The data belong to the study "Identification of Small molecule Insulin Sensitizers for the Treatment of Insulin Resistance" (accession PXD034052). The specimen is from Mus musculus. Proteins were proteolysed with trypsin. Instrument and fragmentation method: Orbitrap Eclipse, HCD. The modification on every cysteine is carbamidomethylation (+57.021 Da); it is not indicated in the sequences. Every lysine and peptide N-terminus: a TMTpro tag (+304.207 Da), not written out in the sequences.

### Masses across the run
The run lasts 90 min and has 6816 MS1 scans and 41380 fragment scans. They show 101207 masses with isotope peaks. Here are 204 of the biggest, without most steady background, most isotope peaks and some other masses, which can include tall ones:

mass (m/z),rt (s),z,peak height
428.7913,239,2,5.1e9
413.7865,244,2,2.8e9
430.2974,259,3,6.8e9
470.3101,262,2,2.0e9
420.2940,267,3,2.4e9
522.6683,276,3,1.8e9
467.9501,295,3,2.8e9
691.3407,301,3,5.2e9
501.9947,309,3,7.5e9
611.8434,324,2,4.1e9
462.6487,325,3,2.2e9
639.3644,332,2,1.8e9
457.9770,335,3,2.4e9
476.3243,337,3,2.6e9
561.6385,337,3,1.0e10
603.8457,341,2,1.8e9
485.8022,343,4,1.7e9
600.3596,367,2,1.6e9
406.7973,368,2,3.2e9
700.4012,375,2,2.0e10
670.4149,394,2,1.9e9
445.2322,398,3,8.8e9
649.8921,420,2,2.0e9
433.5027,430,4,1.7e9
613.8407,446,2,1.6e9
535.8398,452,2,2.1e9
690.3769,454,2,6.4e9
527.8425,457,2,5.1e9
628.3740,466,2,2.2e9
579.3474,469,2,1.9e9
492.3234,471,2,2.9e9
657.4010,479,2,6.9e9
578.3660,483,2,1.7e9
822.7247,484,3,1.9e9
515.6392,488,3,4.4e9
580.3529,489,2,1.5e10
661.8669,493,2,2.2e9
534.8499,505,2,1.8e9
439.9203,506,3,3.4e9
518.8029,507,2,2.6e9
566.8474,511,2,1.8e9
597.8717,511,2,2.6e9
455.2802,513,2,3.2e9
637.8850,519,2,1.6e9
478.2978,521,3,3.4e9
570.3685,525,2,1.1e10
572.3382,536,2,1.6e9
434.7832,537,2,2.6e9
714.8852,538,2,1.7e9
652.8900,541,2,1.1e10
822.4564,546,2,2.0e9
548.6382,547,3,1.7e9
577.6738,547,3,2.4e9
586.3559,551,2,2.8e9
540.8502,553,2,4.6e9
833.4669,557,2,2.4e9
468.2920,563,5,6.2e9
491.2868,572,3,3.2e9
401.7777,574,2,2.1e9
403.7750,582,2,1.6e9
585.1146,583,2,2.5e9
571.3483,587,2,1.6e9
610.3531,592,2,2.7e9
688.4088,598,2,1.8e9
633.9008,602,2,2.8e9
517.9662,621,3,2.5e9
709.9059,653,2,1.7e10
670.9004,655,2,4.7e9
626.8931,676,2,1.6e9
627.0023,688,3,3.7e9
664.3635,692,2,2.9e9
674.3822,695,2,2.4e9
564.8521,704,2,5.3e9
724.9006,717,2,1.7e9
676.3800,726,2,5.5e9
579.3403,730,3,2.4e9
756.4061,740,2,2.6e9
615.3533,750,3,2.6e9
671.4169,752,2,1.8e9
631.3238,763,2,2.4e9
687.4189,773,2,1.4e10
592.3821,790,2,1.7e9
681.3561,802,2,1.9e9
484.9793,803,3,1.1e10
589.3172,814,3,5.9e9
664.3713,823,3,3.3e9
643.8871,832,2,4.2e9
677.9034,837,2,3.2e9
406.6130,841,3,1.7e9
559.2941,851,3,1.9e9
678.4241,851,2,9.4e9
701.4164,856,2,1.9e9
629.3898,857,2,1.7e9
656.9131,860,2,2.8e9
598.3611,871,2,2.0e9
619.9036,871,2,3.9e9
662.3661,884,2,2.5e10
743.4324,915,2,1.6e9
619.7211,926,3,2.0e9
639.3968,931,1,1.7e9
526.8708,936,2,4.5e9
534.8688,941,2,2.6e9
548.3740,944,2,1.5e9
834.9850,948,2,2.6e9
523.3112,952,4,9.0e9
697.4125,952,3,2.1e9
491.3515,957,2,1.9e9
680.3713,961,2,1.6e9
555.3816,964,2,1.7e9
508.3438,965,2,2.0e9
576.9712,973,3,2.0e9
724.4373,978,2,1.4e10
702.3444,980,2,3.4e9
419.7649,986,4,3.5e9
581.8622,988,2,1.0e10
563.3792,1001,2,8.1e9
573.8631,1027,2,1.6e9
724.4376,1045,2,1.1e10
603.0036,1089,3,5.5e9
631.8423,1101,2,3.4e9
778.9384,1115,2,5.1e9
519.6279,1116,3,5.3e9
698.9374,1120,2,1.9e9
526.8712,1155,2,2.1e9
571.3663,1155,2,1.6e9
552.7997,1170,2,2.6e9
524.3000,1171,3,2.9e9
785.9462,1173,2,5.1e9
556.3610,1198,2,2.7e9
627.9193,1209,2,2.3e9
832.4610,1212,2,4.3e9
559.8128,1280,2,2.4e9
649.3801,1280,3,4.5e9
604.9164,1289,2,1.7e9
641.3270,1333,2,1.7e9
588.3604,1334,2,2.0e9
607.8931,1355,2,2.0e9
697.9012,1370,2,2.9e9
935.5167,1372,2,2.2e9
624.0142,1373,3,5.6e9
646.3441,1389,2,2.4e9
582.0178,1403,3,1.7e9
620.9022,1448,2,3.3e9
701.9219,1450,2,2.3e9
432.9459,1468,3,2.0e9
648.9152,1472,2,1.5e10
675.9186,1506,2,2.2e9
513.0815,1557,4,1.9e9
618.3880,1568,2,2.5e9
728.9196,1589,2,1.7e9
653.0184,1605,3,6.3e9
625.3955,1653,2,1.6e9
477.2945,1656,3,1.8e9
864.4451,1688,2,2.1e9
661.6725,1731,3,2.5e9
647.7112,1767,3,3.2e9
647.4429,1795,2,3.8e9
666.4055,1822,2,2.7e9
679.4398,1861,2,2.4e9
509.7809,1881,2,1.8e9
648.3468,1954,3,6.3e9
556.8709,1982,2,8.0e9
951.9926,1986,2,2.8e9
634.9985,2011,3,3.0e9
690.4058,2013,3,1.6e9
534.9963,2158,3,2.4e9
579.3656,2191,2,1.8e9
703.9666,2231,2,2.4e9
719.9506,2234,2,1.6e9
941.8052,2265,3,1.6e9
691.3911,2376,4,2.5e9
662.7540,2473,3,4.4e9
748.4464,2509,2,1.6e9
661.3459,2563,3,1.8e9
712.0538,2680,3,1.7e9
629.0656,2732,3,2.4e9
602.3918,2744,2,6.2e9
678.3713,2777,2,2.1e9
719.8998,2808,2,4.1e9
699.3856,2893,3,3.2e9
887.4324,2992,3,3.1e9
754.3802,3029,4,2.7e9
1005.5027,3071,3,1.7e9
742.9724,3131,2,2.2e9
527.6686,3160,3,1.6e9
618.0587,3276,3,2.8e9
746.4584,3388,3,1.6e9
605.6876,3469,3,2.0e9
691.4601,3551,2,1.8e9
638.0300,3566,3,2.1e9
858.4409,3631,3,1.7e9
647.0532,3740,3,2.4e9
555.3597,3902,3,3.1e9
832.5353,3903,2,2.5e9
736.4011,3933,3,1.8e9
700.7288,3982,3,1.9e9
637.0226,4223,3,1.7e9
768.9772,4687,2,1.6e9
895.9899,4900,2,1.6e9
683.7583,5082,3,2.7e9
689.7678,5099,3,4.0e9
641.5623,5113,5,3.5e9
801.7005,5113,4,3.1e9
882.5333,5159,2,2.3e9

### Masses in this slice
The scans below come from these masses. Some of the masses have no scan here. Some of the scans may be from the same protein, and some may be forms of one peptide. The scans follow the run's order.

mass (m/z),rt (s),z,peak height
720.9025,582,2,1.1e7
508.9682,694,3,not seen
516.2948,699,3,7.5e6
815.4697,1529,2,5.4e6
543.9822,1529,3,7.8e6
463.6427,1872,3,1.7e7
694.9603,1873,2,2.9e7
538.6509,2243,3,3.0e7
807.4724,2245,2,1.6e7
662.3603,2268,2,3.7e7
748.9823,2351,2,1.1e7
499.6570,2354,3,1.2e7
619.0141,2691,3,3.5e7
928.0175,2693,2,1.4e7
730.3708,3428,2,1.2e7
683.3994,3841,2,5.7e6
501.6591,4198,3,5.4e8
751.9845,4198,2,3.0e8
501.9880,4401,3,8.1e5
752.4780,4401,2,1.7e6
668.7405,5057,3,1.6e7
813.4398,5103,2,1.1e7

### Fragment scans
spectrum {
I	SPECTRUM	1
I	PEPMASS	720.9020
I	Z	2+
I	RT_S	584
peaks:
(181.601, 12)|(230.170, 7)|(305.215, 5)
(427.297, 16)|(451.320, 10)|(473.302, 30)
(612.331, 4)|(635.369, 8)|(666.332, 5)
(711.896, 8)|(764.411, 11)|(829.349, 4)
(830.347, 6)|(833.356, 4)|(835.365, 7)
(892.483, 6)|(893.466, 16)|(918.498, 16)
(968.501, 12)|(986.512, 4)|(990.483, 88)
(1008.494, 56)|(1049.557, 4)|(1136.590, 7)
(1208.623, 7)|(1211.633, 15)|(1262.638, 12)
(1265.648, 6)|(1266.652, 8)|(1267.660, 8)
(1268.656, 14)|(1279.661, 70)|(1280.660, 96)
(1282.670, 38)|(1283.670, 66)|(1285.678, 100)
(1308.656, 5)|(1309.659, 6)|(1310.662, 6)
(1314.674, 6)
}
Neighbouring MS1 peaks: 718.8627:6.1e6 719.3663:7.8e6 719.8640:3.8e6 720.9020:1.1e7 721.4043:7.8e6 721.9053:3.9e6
Ion assignments: -
Likeliest peptide: no reliable match

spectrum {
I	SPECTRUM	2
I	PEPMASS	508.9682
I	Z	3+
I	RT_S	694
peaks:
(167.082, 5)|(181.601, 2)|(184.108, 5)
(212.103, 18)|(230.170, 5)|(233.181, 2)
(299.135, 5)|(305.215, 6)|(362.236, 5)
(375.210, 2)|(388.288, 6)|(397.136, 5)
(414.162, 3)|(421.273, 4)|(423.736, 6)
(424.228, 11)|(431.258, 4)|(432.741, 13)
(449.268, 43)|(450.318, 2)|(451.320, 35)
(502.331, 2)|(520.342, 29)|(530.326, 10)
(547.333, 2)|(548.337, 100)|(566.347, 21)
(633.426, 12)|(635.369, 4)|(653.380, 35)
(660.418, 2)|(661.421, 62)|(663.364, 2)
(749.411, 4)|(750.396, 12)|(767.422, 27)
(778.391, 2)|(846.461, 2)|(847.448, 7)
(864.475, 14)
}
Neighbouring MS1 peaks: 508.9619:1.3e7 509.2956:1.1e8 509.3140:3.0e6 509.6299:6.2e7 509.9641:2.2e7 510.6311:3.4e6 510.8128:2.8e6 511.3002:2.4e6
Ion assignments: 451.320 is y(1) +K; 566.347 is y(2) +D; 653.380 is y(3) +S; 767.422 is y(4) +N; 864.475 is y(5) +P; 432.741 is y(5)^2; 362.236 is b(1) +G; 449.268 is b(2) +S; 548.337 is b(3) +V; 661.421 is b(4) +L; 635.369 is y(3)-H2O; 749.411 is y(4)-H2O; 750.396 is y(4)-NH3; 375.210 is y(4)-H2O^2; 846.461 is y(5)-H2O; 847.448 is y(5)-NH3; 423.736 is y(5)-H2O^2; 424.228 is y(5)-NH3^2; 431.258 is b(2)-H2O; 530.326 is b(3)-H2O; 421.273 is a(2); 520.342 is a(3); 633.426 is a(4); 184.108 is PN-CO internal; 212.103 is PN internal; 299.135 is PNS internal; 414.162 is PNSD internal; 305.215 is intact tag
Likeliest peptide: GSVLPNSDK
Confidence: high, 99%
From: Sterol carrier protein 2 (Scp2, P32020)

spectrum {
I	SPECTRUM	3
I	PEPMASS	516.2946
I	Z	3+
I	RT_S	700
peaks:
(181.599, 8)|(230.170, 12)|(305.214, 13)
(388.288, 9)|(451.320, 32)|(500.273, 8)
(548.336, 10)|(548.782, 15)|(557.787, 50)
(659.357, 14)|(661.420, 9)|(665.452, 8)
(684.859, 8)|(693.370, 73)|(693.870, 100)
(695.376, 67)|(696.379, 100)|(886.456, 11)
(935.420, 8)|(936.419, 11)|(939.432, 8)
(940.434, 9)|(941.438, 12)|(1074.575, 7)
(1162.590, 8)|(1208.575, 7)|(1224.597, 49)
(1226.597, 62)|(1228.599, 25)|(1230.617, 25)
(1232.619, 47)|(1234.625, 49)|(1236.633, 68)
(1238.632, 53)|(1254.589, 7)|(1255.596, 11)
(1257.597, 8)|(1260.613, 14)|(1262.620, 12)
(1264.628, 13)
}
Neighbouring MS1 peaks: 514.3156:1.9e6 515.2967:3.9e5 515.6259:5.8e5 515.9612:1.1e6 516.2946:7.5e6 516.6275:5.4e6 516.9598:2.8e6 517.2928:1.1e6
Ion assignments: -
Likeliest peptide: not identified

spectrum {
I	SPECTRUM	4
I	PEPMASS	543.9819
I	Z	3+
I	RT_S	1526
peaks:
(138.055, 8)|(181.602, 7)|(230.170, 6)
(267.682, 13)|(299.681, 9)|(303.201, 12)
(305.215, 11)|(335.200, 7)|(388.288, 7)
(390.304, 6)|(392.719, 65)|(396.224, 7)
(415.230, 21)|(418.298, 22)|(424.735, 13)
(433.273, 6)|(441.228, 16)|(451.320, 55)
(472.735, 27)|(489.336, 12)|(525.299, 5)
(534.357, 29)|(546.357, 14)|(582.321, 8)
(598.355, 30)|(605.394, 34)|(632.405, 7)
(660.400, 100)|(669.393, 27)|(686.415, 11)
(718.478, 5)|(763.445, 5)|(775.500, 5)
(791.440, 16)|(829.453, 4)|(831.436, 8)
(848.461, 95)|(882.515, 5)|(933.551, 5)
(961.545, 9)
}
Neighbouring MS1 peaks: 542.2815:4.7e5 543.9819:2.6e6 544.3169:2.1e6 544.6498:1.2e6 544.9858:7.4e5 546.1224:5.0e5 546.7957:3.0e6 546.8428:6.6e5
Ion assignments: 451.320 is y(1) +K; 598.355 is y(2) +M[+15.9949]; 299.681 is y(2)^2; 669.393 is y(3) +A; 335.200 is y(3)^2; 418.298 is b(1) +I; 489.336 is b(2) +A; 546.357 is b(3) +G; 660.400 is b(4) +N; 791.440 is b(5) +M; 848.461 is b(6) +G; 961.545 is b(7) +L; 534.357 is y(2)-CH4SO; 267.682 is y(2)-CH4SO^2; 605.394 is y(3)-CH4SO; 303.201 is y(3)-CH4SO^2; 718.478 is y(4)-CH4SO; 775.500 is y(5)-CH4SO; 831.436 is b(6)-NH3; 390.304 is a(1); 632.405 is a(4); 763.445 is a(5); 933.551 is a(7); 305.215 is intact tag
Likeliest peptide: IAGNMGLAM[+15.9949]K
Confidence: high, 99%
From: Sterol carrier protein 2 (Scp2, P32020)

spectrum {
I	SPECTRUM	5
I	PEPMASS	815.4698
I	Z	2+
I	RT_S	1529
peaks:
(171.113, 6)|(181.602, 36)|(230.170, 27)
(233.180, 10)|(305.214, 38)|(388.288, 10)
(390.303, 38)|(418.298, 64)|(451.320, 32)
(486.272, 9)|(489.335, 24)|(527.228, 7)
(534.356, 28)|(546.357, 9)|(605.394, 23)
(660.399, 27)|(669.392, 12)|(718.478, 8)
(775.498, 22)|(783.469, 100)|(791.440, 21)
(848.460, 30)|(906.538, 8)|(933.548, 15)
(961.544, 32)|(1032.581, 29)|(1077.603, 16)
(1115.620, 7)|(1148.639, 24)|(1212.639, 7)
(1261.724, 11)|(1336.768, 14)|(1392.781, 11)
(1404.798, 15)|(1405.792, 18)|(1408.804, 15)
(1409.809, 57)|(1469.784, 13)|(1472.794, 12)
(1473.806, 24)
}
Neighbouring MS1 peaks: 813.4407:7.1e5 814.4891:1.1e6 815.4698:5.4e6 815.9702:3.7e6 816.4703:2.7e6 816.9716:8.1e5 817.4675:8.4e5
The same neutral mass as scan 4, at another charge and at about the same time. The peaks in common include that scan's b(2), b(3), b(4), b(5), b(6), b(7), y(1) and y(3).
Ion assignments: 451.320 is y(1) +K; 669.392 is y(3) +AM[+15.9949]; 1212.639 is y(9); 418.298 is b(1) +I; 489.335 is b(2) +A; 546.357 is b(3) +G; 660.399 is b(4) +N; 791.440 is b(5) +M; 848.460 is b(6) +G; 961.544 is b(7) +L; 1032.581 is b(8) +A; 534.356 is y(2)-CH4SO; 605.394 is y(3)-CH4SO; 718.478 is y(4)-CH4SO; 775.498 is y(5)-CH4SO; 906.538 is y(6)-CH4SO; 1077.603 is y(8)-CH4SO; 1148.639 is y(9)-CH4SO; 1115.620 is b(9)-CH4SO; 390.303 is a(1); 933.548 is a(7); 783.469 is prec-CH4SO^2; 305.214 is intact tag
Likeliest peptide: IAGNMGLAM[+15.9949]K
Confidence: high, 99%
From: Sterol carrier protein 2 (Scp2, P32020)

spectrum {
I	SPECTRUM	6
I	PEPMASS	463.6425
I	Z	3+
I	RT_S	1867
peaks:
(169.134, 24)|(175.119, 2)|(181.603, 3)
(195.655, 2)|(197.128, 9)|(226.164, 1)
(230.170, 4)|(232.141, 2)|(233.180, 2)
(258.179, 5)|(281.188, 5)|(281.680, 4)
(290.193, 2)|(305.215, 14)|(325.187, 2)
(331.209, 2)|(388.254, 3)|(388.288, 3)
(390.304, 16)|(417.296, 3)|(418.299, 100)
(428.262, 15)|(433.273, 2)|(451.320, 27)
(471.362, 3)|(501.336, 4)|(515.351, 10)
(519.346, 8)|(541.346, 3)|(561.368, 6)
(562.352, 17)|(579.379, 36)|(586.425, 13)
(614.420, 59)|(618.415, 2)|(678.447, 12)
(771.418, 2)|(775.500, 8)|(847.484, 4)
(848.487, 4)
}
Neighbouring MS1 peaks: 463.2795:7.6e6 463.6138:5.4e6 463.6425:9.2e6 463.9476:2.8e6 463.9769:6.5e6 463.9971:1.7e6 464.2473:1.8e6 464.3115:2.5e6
Ion assignments: 451.320 is y(1) +K; 226.164 is y(1)^2; 579.379 is y(2) +Q; 290.193 is y(2)^2; 678.447 is y(3) +V; 775.500 is y(4) +P; 388.254 is y(4)^2; 418.299 is b(1) +I; 515.351 is b(2) +P; 614.420 is b(3) +V; 561.368 is y(2)-H2O; 562.352 is y(2)-NH3; 281.680 is y(2)-NH3^2; 390.304 is a(1); 586.425 is a(3); 169.134 is PV-CO internal; 197.128 is PV internal; 325.187 is PVQ internal; 305.215 is intact tag
Likeliest peptide: IPVPVQK
Confidence: high, 98%
From: Pre-mRNA-splicing factor 38B (Prpf38b, Q80SY5)

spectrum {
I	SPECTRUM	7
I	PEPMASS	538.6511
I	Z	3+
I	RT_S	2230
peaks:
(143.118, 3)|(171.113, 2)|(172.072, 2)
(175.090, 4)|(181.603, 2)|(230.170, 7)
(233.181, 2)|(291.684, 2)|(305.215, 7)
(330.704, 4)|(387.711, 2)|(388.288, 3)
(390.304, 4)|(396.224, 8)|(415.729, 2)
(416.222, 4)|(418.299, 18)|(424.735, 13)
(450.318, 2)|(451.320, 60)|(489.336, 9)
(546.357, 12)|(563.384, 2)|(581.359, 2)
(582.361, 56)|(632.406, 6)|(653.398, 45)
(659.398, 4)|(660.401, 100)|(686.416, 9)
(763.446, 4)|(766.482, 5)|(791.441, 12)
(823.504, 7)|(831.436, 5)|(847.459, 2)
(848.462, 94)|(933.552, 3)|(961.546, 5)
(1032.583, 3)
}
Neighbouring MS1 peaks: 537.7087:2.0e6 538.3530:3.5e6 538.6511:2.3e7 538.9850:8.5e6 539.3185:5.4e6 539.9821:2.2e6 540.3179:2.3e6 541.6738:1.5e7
Compared with scan 4, this peptide measures about 15.99 Da lighter. The peaks in common include scan 4's b(1), b(2), b(3), b(4), b(5), b(6), b(7) and y(1). Shifted by that mass, divided by the ion's charge: scan 4's y(2) to 582.361, y(2)^2 to 291.684, y(3) to 653.398.
Ion assignments: 451.320 is y(1) +K; 582.361 is y(2) +M; 291.684 is y(2)^2; 653.398 is y(3) +A; 766.482 is y(4) +L; 823.504 is y(5) +G; 418.299 is b(1) +I; 489.336 is b(2) +A; 546.357 is b(3) +G; 660.401 is b(4) +N; 791.441 is b(5) +M; 848.462 is b(6) +G; 961.546 is b(7) +L; 1032.583 is b(8) +A; 831.436 is b(6)-NH3; 390.304 is a(1); 632.406 is a(4); 763.446 is a(5); 933.552 is a(7); 143.118 is GL-CO internal; 171.113 is GL internal; 172.072 is GN internal; 305.215 is intact tag
Likeliest peptide: IAGNMGLAMK
Confidence: high, 99%
From: Sterol carrier protein 2 (Scp2, P32020)

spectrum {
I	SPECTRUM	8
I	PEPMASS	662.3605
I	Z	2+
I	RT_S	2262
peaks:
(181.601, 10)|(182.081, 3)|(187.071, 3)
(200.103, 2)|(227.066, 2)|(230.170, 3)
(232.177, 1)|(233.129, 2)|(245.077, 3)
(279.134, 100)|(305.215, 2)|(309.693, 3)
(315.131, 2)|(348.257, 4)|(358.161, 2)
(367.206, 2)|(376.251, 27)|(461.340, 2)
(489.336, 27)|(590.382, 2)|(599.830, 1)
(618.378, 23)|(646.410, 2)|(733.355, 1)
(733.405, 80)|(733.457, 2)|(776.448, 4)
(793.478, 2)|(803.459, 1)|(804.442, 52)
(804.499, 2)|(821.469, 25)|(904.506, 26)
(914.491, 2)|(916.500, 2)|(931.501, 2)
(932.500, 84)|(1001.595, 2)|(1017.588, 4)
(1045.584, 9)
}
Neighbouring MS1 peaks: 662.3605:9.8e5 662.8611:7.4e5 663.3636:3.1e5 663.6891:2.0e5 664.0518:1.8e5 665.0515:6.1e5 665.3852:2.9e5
Ion assignments: 182.081 is y(1) +Y; 279.134 is y(2) +P; 376.251 is b(1) +A; 489.336 is b(2) +L; 618.378 is b(3) +E; 733.405 is b(4) +D; 804.442 is b(5) +A; 932.500 is b(6) +Q; 1045.584 is b(7) +I; 914.491 is b(6)-H2O; 348.257 is a(1); 461.340 is a(2); 590.382 is a(3); 776.448 is a(5); 904.506 is a(6); 1017.588 is a(7); 187.071 is DA internal; 200.103 is AQ internal; 227.066 is ED-H2O internal; 245.077 is ED internal; 315.131 is DAQ internal; 358.161 is LED internal; 305.215 is intact tag
Likeliest peptide: ALEDAQIPY
Confidence: high, 99%
From: Sterol carrier protein 2 (Scp2, P32020)

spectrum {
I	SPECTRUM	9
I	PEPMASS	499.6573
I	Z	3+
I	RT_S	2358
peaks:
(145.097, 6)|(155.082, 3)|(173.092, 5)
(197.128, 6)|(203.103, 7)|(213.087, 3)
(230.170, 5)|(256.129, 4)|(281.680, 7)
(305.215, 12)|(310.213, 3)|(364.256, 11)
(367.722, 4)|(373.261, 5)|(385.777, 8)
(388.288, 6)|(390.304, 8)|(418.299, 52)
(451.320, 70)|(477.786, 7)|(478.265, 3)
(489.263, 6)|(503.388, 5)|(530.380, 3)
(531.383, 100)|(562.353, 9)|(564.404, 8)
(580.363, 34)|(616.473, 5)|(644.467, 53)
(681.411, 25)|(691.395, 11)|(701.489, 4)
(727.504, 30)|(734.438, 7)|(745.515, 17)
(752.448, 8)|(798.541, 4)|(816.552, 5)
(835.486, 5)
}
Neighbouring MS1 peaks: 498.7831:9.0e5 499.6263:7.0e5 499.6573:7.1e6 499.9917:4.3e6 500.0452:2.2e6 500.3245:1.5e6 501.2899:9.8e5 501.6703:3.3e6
Ion assignments: 451.320 is y(1) +K; 580.363 is y(2) +E; 681.411 is y(3) +T; 752.448 is y(4) +A; 418.299 is b(1) +L; 531.383 is b(2) +L; 644.467 is b(3) +L; 745.515 is b(4) +T; 816.552 is b(5) +A; 562.353 is y(2)-H2O; 281.680 is y(2)-H2O^2; 734.438 is y(4)-H2O; 367.722 is y(4)-H2O^2; 835.486 is y(5)-H2O; 727.504 is b(4)-H2O; 798.541 is b(5)-H2O; 390.304 is a(1); 503.388 is a(2); 616.473 is a(3); 145.097 is TA-CO internal; 155.082 is TA-H2O internal; 173.092 is TA internal; 305.215 is intact tag
Likeliest peptide: LLLTATEK
Confidence: high, 99%
From: tRNA methyltransferase 10 homolog C (Trmt10c, Q3UFY8)

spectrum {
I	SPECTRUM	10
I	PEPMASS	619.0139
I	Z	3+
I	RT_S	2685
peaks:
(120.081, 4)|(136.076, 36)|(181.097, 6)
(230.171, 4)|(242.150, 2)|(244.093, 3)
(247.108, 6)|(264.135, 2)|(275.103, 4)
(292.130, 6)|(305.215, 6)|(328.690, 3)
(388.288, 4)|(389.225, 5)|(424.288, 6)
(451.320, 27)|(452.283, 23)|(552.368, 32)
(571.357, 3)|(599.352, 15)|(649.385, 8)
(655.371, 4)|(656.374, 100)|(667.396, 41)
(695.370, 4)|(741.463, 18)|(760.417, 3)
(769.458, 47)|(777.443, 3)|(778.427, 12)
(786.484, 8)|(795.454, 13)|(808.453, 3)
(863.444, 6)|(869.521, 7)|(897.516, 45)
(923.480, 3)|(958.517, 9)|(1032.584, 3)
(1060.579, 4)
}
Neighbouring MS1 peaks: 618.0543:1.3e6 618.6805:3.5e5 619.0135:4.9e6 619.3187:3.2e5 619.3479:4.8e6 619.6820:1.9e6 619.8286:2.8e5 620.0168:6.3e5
Ion assignments: 451.320 is y(1) +K; 552.368 is y(2) +T; 667.396 is y(3) +D; 795.454 is y(4) +Q; 958.517 is y(5) +Y; 452.283 is b(1) +F; 599.352 is b(2) +F; 656.374 is b(3) +G; 769.458 is b(4) +L; 897.516 is b(5) +Q; 1060.579 is b(6) +Y; 649.385 is y(3)-H2O; 777.443 is y(4)-H2O; 778.427 is y(4)-NH3; 389.225 is y(4)-H2O^2; 424.288 is a(1); 571.357 is a(2); 741.463 is a(4); 869.521 is a(5); 1032.584 is a(6); 242.150 is LQ internal; 244.093 is QD internal; 264.135 is QY-CO internal; 292.130 is QY internal; 120.081 is Imm-F; 136.076 is Imm-Y; 305.215 is intact tag
Likeliest peptide: FFGLQYQDTK
Confidence: high, 99%
From: Moesin (Msn, P26041)

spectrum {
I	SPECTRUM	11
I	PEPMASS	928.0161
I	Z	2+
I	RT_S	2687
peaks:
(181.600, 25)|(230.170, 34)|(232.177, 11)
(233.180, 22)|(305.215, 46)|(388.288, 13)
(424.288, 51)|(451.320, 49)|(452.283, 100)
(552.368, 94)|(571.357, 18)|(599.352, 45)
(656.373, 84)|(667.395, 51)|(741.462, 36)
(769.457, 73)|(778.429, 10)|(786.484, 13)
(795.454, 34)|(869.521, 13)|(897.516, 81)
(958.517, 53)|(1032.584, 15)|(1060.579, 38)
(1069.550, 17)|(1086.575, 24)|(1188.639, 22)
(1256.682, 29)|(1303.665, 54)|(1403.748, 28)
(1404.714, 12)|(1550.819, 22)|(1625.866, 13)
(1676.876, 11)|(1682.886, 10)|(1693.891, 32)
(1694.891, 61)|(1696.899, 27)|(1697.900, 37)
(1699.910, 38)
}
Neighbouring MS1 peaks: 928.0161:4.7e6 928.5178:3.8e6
The same neutral mass as scan 10, in a different charge state and at about the same time. Recurring here: scan 10's b(4), b(5), b(6), y(1), y(2), y(3), y(4) and y(5).
Ion assignments: 451.320 is y(1) +K; 552.368 is y(2) +T; 667.395 is y(3) +D; 795.454 is y(4) +Q; 958.517 is y(5) +Y; 1086.575 is y(6) +Q; 1256.682 is y(8) +GL; 1403.748 is y(9) +F; 452.283 is b(1) +F; 599.352 is b(2) +F; 656.373 is b(3) +G; 769.457 is b(4) +L; 897.516 is b(5) +Q; 1060.579 is b(6) +Y; 1188.639 is b(7) +Q; 1303.665 is b(8) +D; 1404.714 is b(9) +T; 778.429 is y(4)-NH3; 1069.550 is y(6)-NH3; 424.288 is a(1); 571.357 is a(2); 741.462 is a(4); 869.521 is a(5); 1032.584 is a(6); 305.215 is intact tag
Likeliest peptide: FFGLQYQDTK
Confidence: high, 99%
From: Moesin (Msn, P26041)

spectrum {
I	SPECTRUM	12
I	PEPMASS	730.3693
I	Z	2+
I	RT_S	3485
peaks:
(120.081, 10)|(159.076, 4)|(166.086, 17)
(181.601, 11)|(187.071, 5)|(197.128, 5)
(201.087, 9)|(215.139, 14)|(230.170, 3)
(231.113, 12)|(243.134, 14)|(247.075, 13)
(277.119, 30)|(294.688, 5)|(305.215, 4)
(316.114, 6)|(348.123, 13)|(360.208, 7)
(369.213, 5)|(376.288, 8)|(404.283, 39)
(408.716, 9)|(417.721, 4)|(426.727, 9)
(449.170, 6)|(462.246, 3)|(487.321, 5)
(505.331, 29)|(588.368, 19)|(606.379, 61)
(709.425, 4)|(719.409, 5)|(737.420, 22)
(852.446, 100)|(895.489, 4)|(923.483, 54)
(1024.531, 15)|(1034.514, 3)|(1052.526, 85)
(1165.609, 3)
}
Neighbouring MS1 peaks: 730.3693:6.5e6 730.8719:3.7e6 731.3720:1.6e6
Ion assignments: 166.086 is y(1) +F; 404.283 is b(1) +V; 505.331 is b(2) +T; 606.379 is b(3) +T; 737.420 is b(4) +M; 852.446 is b(5) +D; 923.483 is b(6) +A; 1052.526 is b(7) +E; 1165.609 is b(8) +L; 277.119 is y(2)-H2O; 487.321 is b(2)-H2O; 588.368 is b(3)-H2O; 719.409 is b(4)-H2O; 1034.514 is b(7)-H2O; 376.288 is a(1); 709.425 is a(4); 895.489 is a(6); 1024.531 is a(7); 159.076 is DA-CO internal; 187.071 is DA internal; 201.087 is AE internal; 215.139 is EL-CO internal; 243.134 is EL internal; 247.075 is MD internal; 316.114 is DAE internal; 348.123 is TMD internal; 449.170 is TTMD internal; 120.081 is Imm-F; 305.215 is intact tag
Likeliest peptide: VTTMDAELEF
Confidence: high, 99%
From: Moesin (Msn, P26041) (or a close relative)

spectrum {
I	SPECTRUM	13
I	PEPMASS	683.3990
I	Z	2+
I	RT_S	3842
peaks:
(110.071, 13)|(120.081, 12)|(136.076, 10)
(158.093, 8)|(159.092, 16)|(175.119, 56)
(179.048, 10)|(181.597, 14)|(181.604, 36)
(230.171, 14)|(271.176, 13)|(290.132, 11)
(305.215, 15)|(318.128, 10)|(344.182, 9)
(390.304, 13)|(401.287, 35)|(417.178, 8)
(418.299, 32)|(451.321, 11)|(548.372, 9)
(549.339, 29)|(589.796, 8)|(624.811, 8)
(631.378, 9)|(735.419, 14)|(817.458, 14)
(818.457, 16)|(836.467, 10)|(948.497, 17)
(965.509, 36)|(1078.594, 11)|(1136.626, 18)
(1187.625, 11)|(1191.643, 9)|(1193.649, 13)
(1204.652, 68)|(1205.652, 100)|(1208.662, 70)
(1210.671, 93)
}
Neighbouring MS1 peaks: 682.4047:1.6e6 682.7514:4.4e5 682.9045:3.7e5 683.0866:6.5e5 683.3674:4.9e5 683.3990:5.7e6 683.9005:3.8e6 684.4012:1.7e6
Ion assignments: 175.119 is y(1) +R; 401.287 is y(3) +LI; 631.378 is y(5) +TE; 817.458 is y(6) +W; 948.497 is y(7) +M; 418.299 is b(1) +L; 549.339 is b(2) +M; 735.419 is b(3) +W; 836.467 is b(4) +T; 965.509 is b(5) +E; 1078.594 is b(6) +L; 158.093 is y(1)-NH3; 271.176 is y(2)-NH3; 818.457 is b(4)-H2O; 390.304 is a(1); 344.182 is TEL internal; 417.178 is WTE internal; 159.092 is Imm-W; 305.215 is intact tag
Likeliest peptide: LMWTELIR
Confidence: high, 99%
From: NADH dehydrogenase [ubiquinone] iron-sulfur protein 8, mitochondrial (Ndufs8, Q8K3J1)

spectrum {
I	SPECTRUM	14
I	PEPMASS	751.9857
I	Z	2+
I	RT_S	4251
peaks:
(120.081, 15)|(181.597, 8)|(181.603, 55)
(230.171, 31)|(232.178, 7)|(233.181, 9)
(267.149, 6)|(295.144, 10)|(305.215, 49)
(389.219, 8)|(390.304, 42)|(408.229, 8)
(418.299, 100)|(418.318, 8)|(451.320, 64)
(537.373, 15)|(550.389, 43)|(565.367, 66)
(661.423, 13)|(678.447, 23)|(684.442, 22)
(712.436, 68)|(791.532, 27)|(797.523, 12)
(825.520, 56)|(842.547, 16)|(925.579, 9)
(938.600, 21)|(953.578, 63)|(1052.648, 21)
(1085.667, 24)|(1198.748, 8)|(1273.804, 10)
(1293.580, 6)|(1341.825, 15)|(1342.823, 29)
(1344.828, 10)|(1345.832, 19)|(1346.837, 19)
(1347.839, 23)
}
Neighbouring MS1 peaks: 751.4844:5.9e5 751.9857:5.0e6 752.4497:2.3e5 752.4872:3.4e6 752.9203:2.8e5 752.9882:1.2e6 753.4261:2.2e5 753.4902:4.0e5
Ion assignments: 451.320 is y(1) +K; 550.389 is y(2) +V; 678.447 is y(3) +Q; 791.532 is y(4) +L; 938.600 is y(5) +F; 1085.667 is y(6) +F; 418.299 is b(1) +L; 565.367 is b(2) +F; 712.436 is b(3) +F; 825.520 is b(4) +L; 953.578 is b(5) +Q; 1052.648 is b(6) +V; 661.423 is y(3)-NH3; 390.304 is a(1); 537.373 is a(2); 684.442 is a(3); 797.523 is a(4); 925.579 is a(5); 267.149 is FF-CO internal; 295.144 is FF internal; 389.219 is FLQ internal; 408.229 is FFL internal; 120.081 is Imm-F; 305.215 is intact tag
Likeliest peptide: LFFLQVK
Confidence: high, 99%
From: Moesin (Msn, P26041) (or a close relative)

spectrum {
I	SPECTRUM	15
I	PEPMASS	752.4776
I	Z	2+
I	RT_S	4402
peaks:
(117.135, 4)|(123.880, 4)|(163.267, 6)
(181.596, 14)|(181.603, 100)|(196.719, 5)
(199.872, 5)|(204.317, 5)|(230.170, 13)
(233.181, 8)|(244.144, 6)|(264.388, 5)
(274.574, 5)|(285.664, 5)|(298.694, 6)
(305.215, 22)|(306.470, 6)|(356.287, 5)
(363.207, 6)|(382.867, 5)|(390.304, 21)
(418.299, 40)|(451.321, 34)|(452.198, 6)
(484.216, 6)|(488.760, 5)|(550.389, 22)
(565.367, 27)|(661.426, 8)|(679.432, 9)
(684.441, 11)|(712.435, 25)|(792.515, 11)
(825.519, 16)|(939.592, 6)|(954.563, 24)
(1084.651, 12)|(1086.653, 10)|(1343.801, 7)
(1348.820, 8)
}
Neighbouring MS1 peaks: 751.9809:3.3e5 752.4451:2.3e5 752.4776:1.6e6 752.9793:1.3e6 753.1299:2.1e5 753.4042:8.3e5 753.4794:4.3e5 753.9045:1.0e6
Compared with scan 14, this peptide measures about 0.98 Da heavier. Shared peaks include that scan's b(1), b(2), b(3), b(4), y(1) and y(2). Shifted by that mass: that scan's b(5) to 954.563, y(3) to 679.432, y(4) to 792.515, y(5) to 939.592, y(6) to 1086.653.
Ion assignments: 451.321 is y(1) +K; 550.389 is y(2) +V; 679.432 is y(3) +Q[+0.9840]; 792.515 is y(4) +L; 939.592 is y(5) +F; 1086.653 is y(6) +F; 418.299 is b(1) +L; 565.367 is b(2) +F; 712.435 is b(3) +F; 825.519 is b(4) +L; 954.563 is b(5) +Q[+0.9840]; 661.426 is y(3)-H2O; 390.304 is a(1); 684.441 is a(3); 305.215 is intact tag
Likeliest peptide: LFFLQ[+0.9840]VK
Confidence: high, 99%
From: Moesin (Msn, P26041) (or a close relative)

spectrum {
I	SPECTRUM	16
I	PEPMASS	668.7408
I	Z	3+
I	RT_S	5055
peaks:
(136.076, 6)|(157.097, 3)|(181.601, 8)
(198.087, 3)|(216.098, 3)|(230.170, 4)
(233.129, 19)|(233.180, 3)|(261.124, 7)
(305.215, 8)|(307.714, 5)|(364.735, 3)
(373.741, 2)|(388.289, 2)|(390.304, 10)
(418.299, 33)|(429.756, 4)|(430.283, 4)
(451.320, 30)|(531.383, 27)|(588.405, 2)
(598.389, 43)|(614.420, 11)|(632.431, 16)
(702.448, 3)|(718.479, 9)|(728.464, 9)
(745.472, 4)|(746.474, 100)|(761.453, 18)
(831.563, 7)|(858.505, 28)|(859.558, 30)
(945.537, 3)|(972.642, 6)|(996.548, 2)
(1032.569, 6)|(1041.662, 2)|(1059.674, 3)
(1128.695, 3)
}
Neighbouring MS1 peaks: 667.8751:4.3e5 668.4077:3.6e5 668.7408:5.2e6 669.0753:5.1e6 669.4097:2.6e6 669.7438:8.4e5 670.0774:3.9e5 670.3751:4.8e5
Ion assignments: 451.320 is y(1) +K; 598.389 is y(2) +F; 761.453 is y(3) +Y; 858.505 is y(4) +P; 429.756 is y(4)^2; 945.537 is y(5) +S; 1032.569 is y(6) +S; 418.299 is b(1) +I; 531.383 is b(2) +L; 632.431 is b(3) +T; 746.474 is b(4) +N; 859.558 is b(5) +I; 972.642 is b(6) +L; 1059.674 is b(7) +S; 614.420 is b(3)-H2O; 728.464 is b(4)-H2O; 1041.662 is b(7)-H2O; 1128.695 is b(8)-H2O; 390.304 is a(1); 718.479 is a(4); 831.563 is a(5); 198.087 is TN-H2O internal; 216.098 is TN internal; 233.129 is PY-CO internal; 261.124 is PY internal; 136.076 is Imm-Y; 305.215 is intact tag
Likeliest peptide: ILTNILSSPYFK
Confidence: high, 99%
From: Pre-mRNA-splicing factor 38B (Prpf38b, Q80SY5)

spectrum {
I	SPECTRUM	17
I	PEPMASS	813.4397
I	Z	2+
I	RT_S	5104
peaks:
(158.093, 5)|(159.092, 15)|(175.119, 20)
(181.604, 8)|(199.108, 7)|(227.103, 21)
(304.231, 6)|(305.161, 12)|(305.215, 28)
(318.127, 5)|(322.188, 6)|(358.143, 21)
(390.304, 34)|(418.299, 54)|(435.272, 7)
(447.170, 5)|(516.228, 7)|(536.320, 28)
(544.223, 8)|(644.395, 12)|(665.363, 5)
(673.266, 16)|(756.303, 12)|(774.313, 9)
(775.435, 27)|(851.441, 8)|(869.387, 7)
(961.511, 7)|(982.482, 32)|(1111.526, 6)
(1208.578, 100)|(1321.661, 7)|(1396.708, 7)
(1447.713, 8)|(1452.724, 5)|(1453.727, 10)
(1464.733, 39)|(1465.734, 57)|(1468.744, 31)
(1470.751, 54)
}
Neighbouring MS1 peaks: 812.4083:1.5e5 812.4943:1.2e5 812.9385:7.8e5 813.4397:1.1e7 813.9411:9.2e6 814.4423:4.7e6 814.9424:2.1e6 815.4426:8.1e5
Ion assignments: 175.119 is y(1) +R; 322.188 is y(2) +F; 435.272 is y(3) +L; 536.320 is y(4) +T; 665.363 is y(5) +E; 851.441 is y(6) +W; 982.482 is y(7) +M; 1111.526 is y(8) +E; 1208.578 is y(9) +P; 418.299 is b(1) +L; 644.395 is b(3) +PE; 775.435 is b(4) +M; 961.511 is b(5) +W; 158.093 is y(1)-NH3; 305.161 is y(2)-NH3; 390.304 is a(1); 199.108 is PE-CO internal; 227.103 is PE internal; 318.127 is MW internal; 358.143 is PEM internal; 447.170 is EMW internal; 544.223 is PEMW internal; 673.266 is PEMWE internal; 774.313 is PEMWET internal; 159.092 is Imm-W; 305.215 is intact tag
Likeliest peptide: LPEMWETLFR
Confidence: high, 99%
From: Proteasome adapter and scaffold protein ECM29 (Ecpas, Q6PDI5)

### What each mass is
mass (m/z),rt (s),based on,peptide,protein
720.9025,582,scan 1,unlabelled,-
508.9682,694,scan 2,GSVLPNSDK,Scp2
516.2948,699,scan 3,unlabelled,-
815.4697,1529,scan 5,IAGNMGLAM[+15.9949]K,Scp2
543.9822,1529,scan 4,IAGNMGLAM[+15.9949]K,Scp2
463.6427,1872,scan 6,IPVPVQK,Prpf38b
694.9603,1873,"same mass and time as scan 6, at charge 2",IPVPVQK,Prpf38b
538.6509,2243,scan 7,IAGNMGLAMK,Scp2
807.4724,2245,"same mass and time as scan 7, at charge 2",IAGNMGLAMK,Scp2
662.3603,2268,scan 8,ALEDAQIPY,Scp2
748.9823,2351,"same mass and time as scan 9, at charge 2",LLLTATEK,Trmt10c
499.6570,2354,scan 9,LLLTATEK,Trmt10c
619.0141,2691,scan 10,FFGLQYQDTK,Msn
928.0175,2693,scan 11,FFGLQYQDTK,Msn
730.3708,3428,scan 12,VTTMDAELEF,Msn (or a close relative)
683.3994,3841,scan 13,LMWTELIR,Ndufs8
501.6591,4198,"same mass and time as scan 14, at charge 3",LFFLQVK,Msn (or a close relative)
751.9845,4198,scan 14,LFFLQVK,Msn (or a close relative)
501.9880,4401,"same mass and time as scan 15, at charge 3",LFFLQ[+0.9840]VK,Msn (or a close relative)
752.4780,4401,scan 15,LFFLQ[+0.9840]VK,Msn (or a close relative)
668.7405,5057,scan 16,ILTNILSSPYFK,Prpf38b
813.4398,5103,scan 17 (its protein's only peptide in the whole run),LPEMWETLFR,Ecpas (rests on one peptide)

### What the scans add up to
- Scans 2, 4, 5, 7 and 8: 3 peptides of Sterol carrier protein 2 (Scp2, P32020). These scans cover residues 46-54, 483-491 and 525-534 of its 547 residues.
- Scans 6 and 16: 2 peptides of Pre-mRNA-splicing factor 38B (Prpf38b, Q80SY5). These scans cover residues 63-74 and 222-228 of its 542 residues.
- Scans 10, 11, 12, 14 and 15: 3 peptides of Moesin (Msn, P26041). These scans cover residues 9-18, 44-53 and 101-107 of its 577 residues. 2 of the peptides could also come from a close relative.